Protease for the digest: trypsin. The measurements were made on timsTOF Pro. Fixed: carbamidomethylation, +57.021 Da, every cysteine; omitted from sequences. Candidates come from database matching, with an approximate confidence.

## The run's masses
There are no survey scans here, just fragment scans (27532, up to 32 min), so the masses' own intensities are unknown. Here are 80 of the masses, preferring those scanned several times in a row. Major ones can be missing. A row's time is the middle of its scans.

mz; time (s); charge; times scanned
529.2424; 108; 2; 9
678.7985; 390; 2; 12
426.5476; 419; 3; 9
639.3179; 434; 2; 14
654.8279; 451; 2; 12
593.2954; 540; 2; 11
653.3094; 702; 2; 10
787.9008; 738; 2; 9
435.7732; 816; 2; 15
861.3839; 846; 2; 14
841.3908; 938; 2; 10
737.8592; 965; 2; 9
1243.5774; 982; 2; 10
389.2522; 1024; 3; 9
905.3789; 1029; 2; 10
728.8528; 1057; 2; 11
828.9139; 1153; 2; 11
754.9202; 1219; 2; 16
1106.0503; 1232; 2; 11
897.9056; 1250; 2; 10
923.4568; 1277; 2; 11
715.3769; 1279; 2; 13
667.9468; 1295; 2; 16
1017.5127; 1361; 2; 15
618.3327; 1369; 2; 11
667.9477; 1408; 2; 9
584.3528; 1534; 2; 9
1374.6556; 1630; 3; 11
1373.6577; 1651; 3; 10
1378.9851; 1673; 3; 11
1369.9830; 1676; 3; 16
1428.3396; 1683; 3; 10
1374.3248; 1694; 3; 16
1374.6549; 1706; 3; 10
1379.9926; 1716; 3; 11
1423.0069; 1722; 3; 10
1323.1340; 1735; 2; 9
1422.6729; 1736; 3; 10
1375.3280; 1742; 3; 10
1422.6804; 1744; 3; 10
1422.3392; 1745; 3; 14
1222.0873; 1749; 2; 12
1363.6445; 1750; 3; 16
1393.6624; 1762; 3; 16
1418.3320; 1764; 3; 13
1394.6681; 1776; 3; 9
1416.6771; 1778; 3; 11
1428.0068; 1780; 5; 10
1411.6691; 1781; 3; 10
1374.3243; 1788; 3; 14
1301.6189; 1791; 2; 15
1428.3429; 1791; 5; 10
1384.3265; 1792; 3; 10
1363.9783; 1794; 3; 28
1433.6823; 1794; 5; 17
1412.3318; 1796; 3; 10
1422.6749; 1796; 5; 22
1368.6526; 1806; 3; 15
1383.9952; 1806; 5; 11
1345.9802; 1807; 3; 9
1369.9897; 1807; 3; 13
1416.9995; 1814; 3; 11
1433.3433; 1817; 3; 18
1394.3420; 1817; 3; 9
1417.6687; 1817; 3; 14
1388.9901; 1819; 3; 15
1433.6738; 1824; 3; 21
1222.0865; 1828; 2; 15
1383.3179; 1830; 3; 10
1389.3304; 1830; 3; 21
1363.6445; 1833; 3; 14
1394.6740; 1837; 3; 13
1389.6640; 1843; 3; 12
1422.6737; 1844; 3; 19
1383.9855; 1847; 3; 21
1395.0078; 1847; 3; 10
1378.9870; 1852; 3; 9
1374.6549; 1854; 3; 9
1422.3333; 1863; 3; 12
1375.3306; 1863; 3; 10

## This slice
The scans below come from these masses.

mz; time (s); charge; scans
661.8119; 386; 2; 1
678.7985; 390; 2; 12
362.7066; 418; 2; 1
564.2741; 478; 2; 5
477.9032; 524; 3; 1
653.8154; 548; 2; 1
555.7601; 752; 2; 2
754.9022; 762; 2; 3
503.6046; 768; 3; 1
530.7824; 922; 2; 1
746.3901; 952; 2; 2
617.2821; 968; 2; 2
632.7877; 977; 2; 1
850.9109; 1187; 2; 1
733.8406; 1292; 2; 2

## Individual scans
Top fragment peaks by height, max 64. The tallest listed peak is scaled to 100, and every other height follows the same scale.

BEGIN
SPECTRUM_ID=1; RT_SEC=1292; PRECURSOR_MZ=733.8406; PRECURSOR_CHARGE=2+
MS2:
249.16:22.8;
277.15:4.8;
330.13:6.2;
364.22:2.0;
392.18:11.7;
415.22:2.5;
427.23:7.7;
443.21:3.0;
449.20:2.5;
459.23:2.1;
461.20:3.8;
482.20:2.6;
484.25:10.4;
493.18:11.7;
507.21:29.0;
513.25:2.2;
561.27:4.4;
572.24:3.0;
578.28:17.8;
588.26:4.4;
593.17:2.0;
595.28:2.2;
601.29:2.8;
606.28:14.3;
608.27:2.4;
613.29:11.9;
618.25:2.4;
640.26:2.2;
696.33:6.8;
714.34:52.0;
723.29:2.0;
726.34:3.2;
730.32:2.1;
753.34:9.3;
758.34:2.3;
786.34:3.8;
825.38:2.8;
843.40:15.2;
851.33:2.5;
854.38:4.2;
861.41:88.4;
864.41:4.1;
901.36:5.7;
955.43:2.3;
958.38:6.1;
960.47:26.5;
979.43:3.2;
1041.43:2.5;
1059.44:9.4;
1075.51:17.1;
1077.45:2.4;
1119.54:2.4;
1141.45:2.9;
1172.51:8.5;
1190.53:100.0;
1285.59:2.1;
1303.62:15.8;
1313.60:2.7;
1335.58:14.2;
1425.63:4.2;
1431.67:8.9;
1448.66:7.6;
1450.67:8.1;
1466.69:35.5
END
Interpretation: YIDDVFTEGHGTL
Match confidence: firm, 99%
Ions assigned: 249.16 [a2] | 277.15 [b2] | 330.13 [int DDV] | 392.18 [b3] | 427.23 [y4] | 443.21 [int IDDV] | 484.25 [y5] | 507.21 [b4] | 578.28 [a5] | 588.26 [b5-H2O] | 595.28 [y6-H2O] | 606.28 [b5] | 613.29 [y6] | 696.33 [y7-H2O] | 714.34 [y7] | 753.34 [b6] | 843.40 [y8-H2O] | 861.41 [y8] | 960.47 [y9] | 1075.51 [y10] | 1172.51 [y11-H2O] | 1190.53 [y11] | 1285.59 [y12-H2O] | 1303.62 [y12] | 1335.58 [b12]

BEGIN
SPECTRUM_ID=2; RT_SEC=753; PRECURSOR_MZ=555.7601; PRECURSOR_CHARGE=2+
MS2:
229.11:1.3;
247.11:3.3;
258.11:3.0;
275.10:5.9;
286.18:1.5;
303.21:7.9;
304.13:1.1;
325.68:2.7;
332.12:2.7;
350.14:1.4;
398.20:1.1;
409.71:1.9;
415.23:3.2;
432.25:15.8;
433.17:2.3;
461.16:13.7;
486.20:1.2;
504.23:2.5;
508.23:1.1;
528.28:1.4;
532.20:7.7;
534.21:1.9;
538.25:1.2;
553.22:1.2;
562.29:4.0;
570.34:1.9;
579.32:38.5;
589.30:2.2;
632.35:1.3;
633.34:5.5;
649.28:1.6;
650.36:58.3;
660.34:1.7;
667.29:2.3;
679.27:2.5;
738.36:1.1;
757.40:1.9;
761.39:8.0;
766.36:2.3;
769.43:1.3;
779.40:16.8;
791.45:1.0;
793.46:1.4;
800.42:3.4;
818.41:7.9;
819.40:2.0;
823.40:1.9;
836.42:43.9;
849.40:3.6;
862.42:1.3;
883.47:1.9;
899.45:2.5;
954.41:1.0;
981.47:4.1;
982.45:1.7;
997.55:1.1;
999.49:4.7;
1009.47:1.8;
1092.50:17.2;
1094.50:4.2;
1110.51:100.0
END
Interpretation: (pyro)-QYGEAFEKR
Match confidence: firm, 99%
Ions assigned: 247.11 [a2] | 258.11 [int GEA] | 275.10 [b2] | 286.18 [y2-NH3] | 303.21 [y2] | 304.13 [a3] | 325.68 [y5++] | 332.12 [b3] | 409.71 [y7-H2O++] | 415.23 [y3-NH3] | 432.25 [y3] | 433.17 [a4] | 461.16 [b4] | 532.20 [b5] | 562.29 [y4-NH3] | 579.32 [y4] | 632.35 [y5-H2O] | 650.36 [y5] | 679.27 [b6] | 761.39 [y6-H2O] | 779.40 [y6] | 818.41 [y7-H2O] | 819.40 [y7-NH3] | 836.42 [y7] | 981.47 [y8-H2O] | 982.45 [y8-NH3] | 999.49 [y8] | 1110.51 [prec]

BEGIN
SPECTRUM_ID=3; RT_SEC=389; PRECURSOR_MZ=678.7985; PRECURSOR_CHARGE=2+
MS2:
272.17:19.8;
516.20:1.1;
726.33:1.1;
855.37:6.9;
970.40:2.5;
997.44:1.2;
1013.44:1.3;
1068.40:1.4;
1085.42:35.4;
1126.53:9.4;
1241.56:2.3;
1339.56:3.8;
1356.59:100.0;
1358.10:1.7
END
Interpretation: DDERYPGHDPR
Match confidence: firm, 99%
Ions assigned: 272.17 [y2] | 516.20 [b4] | 970.40 [b8] | 1068.40 [b9-NH3] | 1085.42 [b9] | 1126.53 [y9] | 1241.56 [y10] | 1356.59 [prec]

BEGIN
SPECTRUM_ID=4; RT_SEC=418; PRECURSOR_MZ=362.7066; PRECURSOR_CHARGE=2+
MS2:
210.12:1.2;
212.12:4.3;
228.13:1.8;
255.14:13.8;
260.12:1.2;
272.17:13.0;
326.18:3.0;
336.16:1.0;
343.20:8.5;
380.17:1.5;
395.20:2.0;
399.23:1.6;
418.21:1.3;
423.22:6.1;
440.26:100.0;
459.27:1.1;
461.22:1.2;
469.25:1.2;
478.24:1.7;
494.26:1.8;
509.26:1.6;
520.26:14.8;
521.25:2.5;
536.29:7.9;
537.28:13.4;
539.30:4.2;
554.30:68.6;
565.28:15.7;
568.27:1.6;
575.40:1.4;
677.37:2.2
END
Interpretation: GINPAPR
Match confidence: firm, 98%
Ions assigned: 228.13 [int IN] | 255.14 [y2-NH3] | 272.17 [y2] | 326.18 [y3-NH3] | 343.20 [y3] | 440.26 [y4] | 537.28 [y5-NH3] | 554.30 [y5]

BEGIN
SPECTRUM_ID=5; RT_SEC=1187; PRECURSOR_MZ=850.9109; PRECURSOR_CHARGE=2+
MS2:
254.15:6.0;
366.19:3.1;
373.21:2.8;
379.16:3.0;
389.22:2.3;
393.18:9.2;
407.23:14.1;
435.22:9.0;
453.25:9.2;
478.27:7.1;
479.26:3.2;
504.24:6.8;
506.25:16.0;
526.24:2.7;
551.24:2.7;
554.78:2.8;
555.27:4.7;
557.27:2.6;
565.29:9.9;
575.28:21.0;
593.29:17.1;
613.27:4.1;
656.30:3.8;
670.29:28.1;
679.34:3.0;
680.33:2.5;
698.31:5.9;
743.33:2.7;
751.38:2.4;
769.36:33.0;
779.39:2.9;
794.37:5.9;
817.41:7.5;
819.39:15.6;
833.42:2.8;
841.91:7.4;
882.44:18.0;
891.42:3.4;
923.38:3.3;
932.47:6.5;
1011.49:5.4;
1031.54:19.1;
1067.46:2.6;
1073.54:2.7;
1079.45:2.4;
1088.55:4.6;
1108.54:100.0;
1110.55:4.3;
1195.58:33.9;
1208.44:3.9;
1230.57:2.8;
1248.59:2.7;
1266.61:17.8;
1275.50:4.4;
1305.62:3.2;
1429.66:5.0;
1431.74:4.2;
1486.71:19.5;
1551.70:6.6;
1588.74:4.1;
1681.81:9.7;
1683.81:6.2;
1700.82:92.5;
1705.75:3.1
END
Interpretation: LTGYASPEIVGCPHSL
Match confidence: firm, 99%
Ions assigned: 254.15 [b3-H2O] | 379.16 [int GYAS] | 393.18 [int TGYA] | 407.23 [a4] | 435.22 [b4] | 453.25 [y4] | 506.25 [b5] | 554.78 [y10++] | 565.29 [a6] | 575.28 [b6-H2O] | 593.29 [b6] | 613.27 [y5] | 656.30 [int PEIVGC] | 670.29 [y6] | 769.36 [y7] | 794.37 [y15++] | 819.39 [b8] | 841.91 [prec-H2O++] | 882.44 [y8] | 932.47 [b9] | 1011.49 [y9] | 1031.54 [b10] | 1088.55 [b11] | 1108.54 [y10] | 1195.58 [y11] | 1230.57 [b12-H2O] | 1248.59 [b12] | 1266.61 [y12] | 1429.66 [y13] | 1486.71 [y14] | 1551.70 [b15-H2O] | 1700.82 [prec]

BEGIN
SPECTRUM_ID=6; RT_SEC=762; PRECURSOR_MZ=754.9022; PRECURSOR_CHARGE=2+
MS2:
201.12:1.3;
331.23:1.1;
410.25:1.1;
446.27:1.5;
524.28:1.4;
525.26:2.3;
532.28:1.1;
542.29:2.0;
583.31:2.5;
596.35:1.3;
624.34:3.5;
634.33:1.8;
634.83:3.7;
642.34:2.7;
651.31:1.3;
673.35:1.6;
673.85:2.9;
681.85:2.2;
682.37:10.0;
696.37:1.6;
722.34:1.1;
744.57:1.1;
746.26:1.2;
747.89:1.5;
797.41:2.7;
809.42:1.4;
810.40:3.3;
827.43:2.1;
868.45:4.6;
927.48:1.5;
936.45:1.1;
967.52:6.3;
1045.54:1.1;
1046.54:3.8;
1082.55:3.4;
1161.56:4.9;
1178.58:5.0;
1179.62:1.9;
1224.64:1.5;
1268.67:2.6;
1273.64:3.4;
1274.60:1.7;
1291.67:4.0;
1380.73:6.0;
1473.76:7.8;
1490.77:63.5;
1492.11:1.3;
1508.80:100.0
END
Interpretation: QLGKDVADVHDIAK
Match confidence: firm, 99%
Ions assigned: 201.12 [y2-NH3] | 331.23 [y3] | 446.27 [y4] | 524.28 [b5-H2O] | 525.26 [b5-NH3] | 532.28 [b10++] | 542.29 [b5] | 583.31 [y5] | 624.34 [b6-NH3] | 634.33 [y12++] | 673.35 [b13-NH3++] | 681.85 [b13++] | 682.37 [y13-NH3++] | 797.41 [y7] | 809.42 [b8-H2O] | 810.40 [b8-NH3] | 827.43 [b8] | 868.45 [y8] | 967.52 [y9] | 1045.54 [b10-H2O] | 1046.54 [b10-NH3] | 1082.55 [y10] | 1161.56 [b11-NH3] | 1178.58 [b11] | 1273.64 [b12-H2O] | 1291.67 [b12] | 1380.73 [y13] | 1508.80 [prec]

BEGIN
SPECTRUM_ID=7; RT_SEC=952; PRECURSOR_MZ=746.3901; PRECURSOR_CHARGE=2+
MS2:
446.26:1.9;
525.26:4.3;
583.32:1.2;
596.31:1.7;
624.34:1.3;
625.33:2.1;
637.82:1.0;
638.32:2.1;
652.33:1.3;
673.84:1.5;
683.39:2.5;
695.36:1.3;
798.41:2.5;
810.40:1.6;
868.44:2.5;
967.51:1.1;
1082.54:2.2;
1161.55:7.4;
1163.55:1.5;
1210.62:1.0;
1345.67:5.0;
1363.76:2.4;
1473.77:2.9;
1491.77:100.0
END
Relative to scan 6, this peptide measures about 17.02 Da lighter. Shared peaks include scan 6's y4, y5, y8, y9 and y10. Shifted by that mass: that scan's b5 to 525.26, b8 to 810.40, b11 to 1161.55.
Interpretation: (pyro)-QLGKDVADVHDIAK
Match confidence: firm, 99%
Ions assigned: 446.26 [y4] | 525.26 [b5] | 583.32 [y5] | 624.34 [b6] | 625.33 [y12-H2O++] | 637.82 [b12++] | 695.36 [b7] | 810.40 [b8] | 868.44 [y8] | 967.51 [y9] | 1082.54 [y10] | 1161.55 [b11] | 1210.62 [y11] | 1345.67 [b13] | 1491.77 [prec]

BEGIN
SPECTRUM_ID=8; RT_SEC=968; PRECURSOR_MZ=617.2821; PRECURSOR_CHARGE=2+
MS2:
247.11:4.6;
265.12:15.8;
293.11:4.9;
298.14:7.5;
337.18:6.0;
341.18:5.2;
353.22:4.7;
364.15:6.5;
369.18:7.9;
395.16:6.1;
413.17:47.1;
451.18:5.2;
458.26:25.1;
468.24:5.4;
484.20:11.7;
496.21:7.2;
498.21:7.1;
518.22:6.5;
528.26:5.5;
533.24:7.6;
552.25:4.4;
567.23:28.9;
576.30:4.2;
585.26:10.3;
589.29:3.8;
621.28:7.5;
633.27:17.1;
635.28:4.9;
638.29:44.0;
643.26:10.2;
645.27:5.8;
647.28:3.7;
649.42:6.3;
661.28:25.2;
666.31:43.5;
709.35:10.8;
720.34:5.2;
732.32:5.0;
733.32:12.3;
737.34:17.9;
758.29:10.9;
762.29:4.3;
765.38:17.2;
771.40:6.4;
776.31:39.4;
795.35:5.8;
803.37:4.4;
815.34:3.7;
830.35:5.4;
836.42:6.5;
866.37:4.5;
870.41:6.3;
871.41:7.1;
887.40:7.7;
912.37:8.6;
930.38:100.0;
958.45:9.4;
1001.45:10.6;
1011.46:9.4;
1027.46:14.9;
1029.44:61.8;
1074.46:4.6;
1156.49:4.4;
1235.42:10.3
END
Interpretation: EYAPAEDPGVVS
Match confidence: firm, 99%
Ions assigned: 265.12 [a2] | 293.11 [b2] | 298.14 [int PAE] | 353.22 [int PGVV] | 369.18 [int APAE] | 413.17 [int PAED] | 458.26 [y5] | 567.23 [int PAEDPG] | 643.26 [b6-H2O] | 661.28 [b6] | 758.29 [b7-H2O] | 776.31 [b7] | 870.41 [y9] | 912.37 [b9-H2O] | 930.38 [b9] | 1001.45 [a10] | 1029.44 [b10]

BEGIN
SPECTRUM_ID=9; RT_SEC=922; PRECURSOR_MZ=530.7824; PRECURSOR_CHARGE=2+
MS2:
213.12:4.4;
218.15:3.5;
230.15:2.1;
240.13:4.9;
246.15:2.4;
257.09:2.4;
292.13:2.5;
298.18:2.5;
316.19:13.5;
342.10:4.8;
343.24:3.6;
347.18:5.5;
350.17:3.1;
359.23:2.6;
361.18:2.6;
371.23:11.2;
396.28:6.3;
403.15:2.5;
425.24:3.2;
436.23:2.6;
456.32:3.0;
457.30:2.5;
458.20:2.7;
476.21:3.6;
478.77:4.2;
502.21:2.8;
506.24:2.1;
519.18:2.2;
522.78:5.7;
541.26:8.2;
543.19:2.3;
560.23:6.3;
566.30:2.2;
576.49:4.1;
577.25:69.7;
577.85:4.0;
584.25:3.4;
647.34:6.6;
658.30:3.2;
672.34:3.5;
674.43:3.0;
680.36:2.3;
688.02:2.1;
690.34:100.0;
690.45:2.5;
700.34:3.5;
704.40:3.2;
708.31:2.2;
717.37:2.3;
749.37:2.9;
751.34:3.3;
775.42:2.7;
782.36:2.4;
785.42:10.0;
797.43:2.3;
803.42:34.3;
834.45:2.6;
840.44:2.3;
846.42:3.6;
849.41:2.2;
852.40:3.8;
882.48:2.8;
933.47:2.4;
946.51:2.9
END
Interpretation: GSLLLTDDAR
Match confidence: firm, 99%
Ions assigned: 240.13 [b3-H2O] | 246.15 [y2] | 361.18 [y3] | 371.23 [b4] | 458.20 [y4-H2O] | 476.21 [y4] | 560.23 [y5-NH3] | 577.25 [y5] | 690.34 [y6] | 803.42 [y7]

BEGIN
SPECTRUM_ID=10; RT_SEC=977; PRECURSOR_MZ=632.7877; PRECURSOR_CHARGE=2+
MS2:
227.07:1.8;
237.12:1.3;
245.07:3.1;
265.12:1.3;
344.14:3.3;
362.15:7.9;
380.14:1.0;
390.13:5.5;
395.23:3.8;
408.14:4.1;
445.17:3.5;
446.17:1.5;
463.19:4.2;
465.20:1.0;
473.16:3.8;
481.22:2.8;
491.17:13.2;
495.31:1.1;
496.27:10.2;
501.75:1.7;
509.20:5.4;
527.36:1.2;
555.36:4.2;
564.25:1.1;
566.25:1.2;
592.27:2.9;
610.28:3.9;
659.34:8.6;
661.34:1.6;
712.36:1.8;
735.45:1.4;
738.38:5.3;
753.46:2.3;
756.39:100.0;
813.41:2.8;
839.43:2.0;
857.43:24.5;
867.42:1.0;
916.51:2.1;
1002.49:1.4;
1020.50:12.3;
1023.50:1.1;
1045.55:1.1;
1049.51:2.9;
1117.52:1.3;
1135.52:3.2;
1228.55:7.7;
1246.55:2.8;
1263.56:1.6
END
Interpretation: EDYTPYTFTK
Match confidence: firm, 99%
Ions assigned: 227.07 [b2-H2O] | 237.12 [int YT-CO] | 245.07 [b2] | 265.12 [int YT] | 380.14 [a3] | 390.13 [b3-H2O] | 395.23 [y3] | 408.14 [b3] | 491.17 [b4-H2O] | 496.27 [y4] | 501.75 [y8-H2O++] | 610.28 [int PYTFT] | 659.34 [y5] | 738.38 [y6-H2O] | 756.39 [y6] | 839.43 [y7-H2O] | 857.43 [y7] | 1002.49 [y8-H2O] | 1020.50 [y8] | 1117.52 [y9-H2O] | 1135.52 [y9]

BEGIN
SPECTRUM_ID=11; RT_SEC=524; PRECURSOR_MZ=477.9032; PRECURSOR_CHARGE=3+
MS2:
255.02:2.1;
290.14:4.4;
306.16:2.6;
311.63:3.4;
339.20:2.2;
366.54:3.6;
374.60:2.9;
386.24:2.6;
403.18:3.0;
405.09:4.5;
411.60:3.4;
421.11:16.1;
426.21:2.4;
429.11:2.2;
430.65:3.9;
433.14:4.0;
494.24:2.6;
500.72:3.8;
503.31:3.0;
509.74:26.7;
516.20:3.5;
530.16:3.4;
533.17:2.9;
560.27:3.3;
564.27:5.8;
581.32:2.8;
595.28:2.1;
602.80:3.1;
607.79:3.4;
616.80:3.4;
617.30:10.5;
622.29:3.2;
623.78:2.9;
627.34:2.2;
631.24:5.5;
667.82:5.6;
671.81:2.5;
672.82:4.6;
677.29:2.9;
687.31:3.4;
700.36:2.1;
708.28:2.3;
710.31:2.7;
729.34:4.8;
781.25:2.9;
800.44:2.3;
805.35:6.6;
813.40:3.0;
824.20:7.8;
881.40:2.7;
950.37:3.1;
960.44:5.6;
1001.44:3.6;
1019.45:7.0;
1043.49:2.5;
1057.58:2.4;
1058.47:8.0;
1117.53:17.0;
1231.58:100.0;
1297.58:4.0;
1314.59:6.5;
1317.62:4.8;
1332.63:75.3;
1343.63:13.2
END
Interpretation: VTNVGRPSMAEDR
Match confidence: good, 95%
Ions assigned: 290.14 [y2] | 403.18 [y7++] | 500.72 [y9-H2O++] | 509.74 [y9++] | 627.34 [b6] | 708.28 [y6] | 805.35 [y7] | 1001.44 [y9-NH3] | 1117.53 [y10] | 1231.58 [y11] | 1332.63 [y12]

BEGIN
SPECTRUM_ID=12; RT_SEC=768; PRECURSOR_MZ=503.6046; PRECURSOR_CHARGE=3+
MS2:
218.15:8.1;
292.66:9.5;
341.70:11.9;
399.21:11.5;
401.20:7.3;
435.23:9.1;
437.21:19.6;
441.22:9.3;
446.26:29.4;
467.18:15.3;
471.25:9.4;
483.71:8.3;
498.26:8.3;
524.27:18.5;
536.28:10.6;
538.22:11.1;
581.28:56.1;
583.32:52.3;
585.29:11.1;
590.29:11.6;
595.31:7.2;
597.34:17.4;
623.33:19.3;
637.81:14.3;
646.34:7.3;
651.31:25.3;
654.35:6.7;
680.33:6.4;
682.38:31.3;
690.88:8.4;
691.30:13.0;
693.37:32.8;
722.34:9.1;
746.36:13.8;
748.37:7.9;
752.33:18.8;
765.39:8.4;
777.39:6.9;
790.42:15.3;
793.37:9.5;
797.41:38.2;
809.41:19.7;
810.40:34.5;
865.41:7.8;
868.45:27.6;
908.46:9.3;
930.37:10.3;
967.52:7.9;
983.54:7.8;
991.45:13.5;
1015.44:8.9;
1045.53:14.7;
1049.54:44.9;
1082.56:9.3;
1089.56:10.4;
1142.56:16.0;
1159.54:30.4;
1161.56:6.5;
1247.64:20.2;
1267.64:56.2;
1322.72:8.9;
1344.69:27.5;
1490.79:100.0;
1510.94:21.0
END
Same neutral mass as scan 6, at another charge and at about the same time. The peaks in common include that scan's y4, y5, y7, y8, y9 and y10.
Interpretation: QLGKDVADVHDIAK
Match confidence: firm, 99%
Ions assigned: 218.15 [y2] | 341.70 [y6++] | 399.21 [y7++] | 437.21 [int HDIA] | 446.26 [y4] | 524.27 [b5-H2O] | 581.28 [b11-NH3++] | 583.32 [y5] | 646.34 [b12++] | 682.38 [y6] | 690.88 [y13++] | 797.41 [y7] | 809.41 [b8-H2O] | 810.40 [b8-NH3] | 868.45 [y8] | 967.52 [y9] | 1045.53 [b10-H2O] | 1082.56 [y10] | 1161.56 [b11-NH3] | 1267.64 [y12] | 1344.69 [b13-H2O]

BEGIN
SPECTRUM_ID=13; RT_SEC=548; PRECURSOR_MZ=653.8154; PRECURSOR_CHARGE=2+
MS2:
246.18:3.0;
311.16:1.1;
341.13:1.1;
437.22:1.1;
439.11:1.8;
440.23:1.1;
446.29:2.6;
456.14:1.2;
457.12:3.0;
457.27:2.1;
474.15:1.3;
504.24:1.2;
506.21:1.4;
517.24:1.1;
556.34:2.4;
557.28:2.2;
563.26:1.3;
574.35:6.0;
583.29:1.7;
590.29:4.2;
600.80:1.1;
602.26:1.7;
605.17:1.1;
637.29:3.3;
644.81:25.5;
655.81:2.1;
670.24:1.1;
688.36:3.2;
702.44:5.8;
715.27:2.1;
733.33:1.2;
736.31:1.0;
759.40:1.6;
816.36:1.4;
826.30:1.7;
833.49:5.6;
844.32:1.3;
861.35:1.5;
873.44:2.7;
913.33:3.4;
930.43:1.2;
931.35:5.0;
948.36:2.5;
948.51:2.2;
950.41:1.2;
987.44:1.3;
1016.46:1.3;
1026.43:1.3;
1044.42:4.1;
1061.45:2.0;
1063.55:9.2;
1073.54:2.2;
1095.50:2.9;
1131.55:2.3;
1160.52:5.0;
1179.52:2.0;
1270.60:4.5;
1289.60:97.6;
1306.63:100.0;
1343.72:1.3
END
Interpretation: QDDDMKQSIVK
Match confidence: firm, 99%
Ions assigned: 246.18 [y2] | 446.29 [y4] | 456.14 [b4-H2O] | 457.12 [b4-NH3] | 474.15 [b4] | 556.34 [y5-H2O] | 574.35 [y5] | 605.17 [b5] | 644.81 [prec-H2O++] | 702.44 [y6] | 715.27 [b6-H2O] | 833.49 [y7] | 844.32 [b7-NH3] | 861.35 [b7] | 931.35 [b8-NH3] | 948.36 [b8] | 948.51 [y8] | 1044.42 [b9-NH3] | 1061.45 [b9] | 1063.55 [y9] | 1160.52 [b10] | 1306.63 [prec]

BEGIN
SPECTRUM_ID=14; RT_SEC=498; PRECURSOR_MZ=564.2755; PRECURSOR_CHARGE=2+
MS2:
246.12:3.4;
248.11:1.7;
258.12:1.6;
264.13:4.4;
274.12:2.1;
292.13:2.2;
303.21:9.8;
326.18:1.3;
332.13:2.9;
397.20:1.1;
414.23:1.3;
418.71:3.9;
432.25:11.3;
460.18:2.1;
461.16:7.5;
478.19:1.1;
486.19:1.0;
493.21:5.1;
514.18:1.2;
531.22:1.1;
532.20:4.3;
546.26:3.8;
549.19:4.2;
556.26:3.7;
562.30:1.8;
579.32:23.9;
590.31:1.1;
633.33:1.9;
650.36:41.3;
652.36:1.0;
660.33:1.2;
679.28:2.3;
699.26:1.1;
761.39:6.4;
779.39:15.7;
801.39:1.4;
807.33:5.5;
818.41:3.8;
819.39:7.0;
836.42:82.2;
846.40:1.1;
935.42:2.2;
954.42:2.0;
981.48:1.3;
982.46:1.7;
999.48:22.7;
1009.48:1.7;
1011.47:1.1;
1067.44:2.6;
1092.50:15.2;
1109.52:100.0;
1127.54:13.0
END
Compared with scan 2, the neutral mass is about 17.03 Da heavier. Recurring here: that scan's y2, y3, y4, y5, y6, y7 and y8. Moved by the same mass: that scan's b2 to 292.13, b4 to 478.19.
Interpretation: QYGEAFEKR
Match confidence: firm, 99%
Ions assigned: 264.13 [a2] | 274.12 [b2-H2O] | 292.13 [b2] | 303.21 [y2] | 332.13 [b3-NH3] | 418.71 [y7++] | 432.25 [y3] | 460.18 [b4-H2O] | 461.16 [b4-NH3] | 478.19 [b4] | 531.22 [b5-H2O] | 532.20 [b5-NH3] | 562.30 [y4-NH3] | 579.32 [y4] | 633.33 [y5-NH3] | 650.36 [y5] | 679.28 [b6-NH3] | 761.39 [y6-H2O] | 779.39 [y6] | 807.33 [b7-H2O] | 818.41 [y7-H2O] | 819.39 [y7-NH3] | 836.42 [y7] | 935.42 [b8-H2O] | 981.48 [y8-H2O] | 982.46 [y8-NH3] | 999.48 [y8] | 1127.54 [prec]

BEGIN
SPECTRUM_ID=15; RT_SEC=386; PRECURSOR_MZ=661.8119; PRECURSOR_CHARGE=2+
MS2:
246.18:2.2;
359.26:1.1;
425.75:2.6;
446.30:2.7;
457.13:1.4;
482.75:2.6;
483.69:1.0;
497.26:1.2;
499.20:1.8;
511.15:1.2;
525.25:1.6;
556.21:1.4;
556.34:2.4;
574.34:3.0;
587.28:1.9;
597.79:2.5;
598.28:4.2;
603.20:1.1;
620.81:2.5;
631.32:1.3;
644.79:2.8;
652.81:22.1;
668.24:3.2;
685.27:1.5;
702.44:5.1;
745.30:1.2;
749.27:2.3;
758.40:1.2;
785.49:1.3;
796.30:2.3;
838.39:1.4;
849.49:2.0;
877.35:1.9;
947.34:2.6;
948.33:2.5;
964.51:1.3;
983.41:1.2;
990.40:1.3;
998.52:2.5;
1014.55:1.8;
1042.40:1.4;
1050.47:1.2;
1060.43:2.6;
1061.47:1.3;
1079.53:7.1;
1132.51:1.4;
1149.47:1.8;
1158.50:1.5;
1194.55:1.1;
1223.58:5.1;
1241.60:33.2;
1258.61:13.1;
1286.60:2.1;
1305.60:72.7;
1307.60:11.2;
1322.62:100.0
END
Against scan 13, this peptide measures about 15.99 Da heavier. The peaks in common include scan 13's y2, y4 and y6. Shifted by that mass: scan 13's b7 to 877.35, y7 to 849.49, y8 to 964.51, y9 to 1079.53.
Interpretation: QDDDM(ox)KQSIVK
Match confidence: firm, 99%
Ions assigned: 246.18 [y2] | 359.26 [y3] | 446.30 [y4] | 482.75 [y8++] | 556.34 [y5-H2O] | 597.79 [y10++] | 652.81 [prec-H2O++] | 685.27 [b6-CH4SO] | 702.44 [y6] | 749.27 [b6] | 785.49 [y7-CH4SO] | 849.49 [y7] | 877.35 [b7] | 947.34 [b8-NH3] | 964.51 [y8] | 1060.43 [b9-NH3] | 1079.53 [y9] | 1158.50 [b10-H2O] | 1194.55 [y10] | 1322.62 [prec]

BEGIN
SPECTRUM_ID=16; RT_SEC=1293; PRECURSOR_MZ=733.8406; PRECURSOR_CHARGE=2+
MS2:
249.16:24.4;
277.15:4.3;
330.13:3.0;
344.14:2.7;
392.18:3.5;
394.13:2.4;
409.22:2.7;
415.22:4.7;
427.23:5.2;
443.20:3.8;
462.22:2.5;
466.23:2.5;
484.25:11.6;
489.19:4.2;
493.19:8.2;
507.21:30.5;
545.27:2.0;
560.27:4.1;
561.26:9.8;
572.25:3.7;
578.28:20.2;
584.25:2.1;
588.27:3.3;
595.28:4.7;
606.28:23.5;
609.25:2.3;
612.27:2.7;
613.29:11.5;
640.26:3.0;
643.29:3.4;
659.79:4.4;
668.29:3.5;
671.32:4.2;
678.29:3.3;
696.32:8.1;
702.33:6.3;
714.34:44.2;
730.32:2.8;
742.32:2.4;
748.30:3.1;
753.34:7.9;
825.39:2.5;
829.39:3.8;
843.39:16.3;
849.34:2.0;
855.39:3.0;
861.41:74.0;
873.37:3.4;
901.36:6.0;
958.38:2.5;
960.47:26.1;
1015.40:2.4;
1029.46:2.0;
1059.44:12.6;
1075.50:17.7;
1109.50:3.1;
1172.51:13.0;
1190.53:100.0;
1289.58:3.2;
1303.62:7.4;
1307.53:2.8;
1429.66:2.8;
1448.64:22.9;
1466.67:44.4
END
Same precursor as scan 1 and at about the same time. Recurring here: that scan's y5, y6, y7, y8, y9, y10, y11 and y12.
Interpretation: YIDDVFTEGHGTL
Match confidence: firm, 99%
Ions assigned: 249.16 [a2] | 277.15 [b2] | 330.13 [int DDV] | 344.14 [int IDD] | 392.18 [b3] | 409.22 [y4-H2O] | 427.23 [y4] | 466.23 [y5-H2O] | 484.25 [y5] | 489.19 [b4-H2O] | 507.21 [b4] | 578.28 [a5] | 588.27 [b5-H2O] | 595.28 [y6-H2O] | 606.28 [b5] | 613.29 [y6] | 643.29 [y12-H2O++] | 668.29 [b12++] | 696.32 [y7-H2O] | 714.34 [y7] | 753.34 [b6] | 843.39 [y8-H2O] | 861.41 [y8] | 960.47 [y9] | 1075.50 [y10] | 1172.51 [y11-H2O] | 1190.53 [y11] | 1303.62 [y12] | 1466.67 [prec]

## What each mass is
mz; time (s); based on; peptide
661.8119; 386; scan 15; QDDDM(ox)KQSIVK
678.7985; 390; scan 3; DDERYPGHDPR
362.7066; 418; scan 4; GINPAPR
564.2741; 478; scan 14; QYGEAFEKR
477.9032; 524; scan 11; VTNVGRPSMAEDR
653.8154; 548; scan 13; QDDDMKQSIVK
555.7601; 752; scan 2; (pyro)-QYGEAFEKR
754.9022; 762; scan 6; QLGKDVADVHDIAK
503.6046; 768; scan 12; QLGKDVADVHDIAK
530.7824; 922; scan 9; GSLLLTDDAR
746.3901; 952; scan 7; (pyro)-QLGKDVADVHDIAK
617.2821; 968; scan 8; EYAPAEDPGVVS
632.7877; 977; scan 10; EDYTPYTFTK
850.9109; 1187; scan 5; LTGYASPEIVGCPHSL
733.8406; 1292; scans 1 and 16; YIDDVFTEGHGTL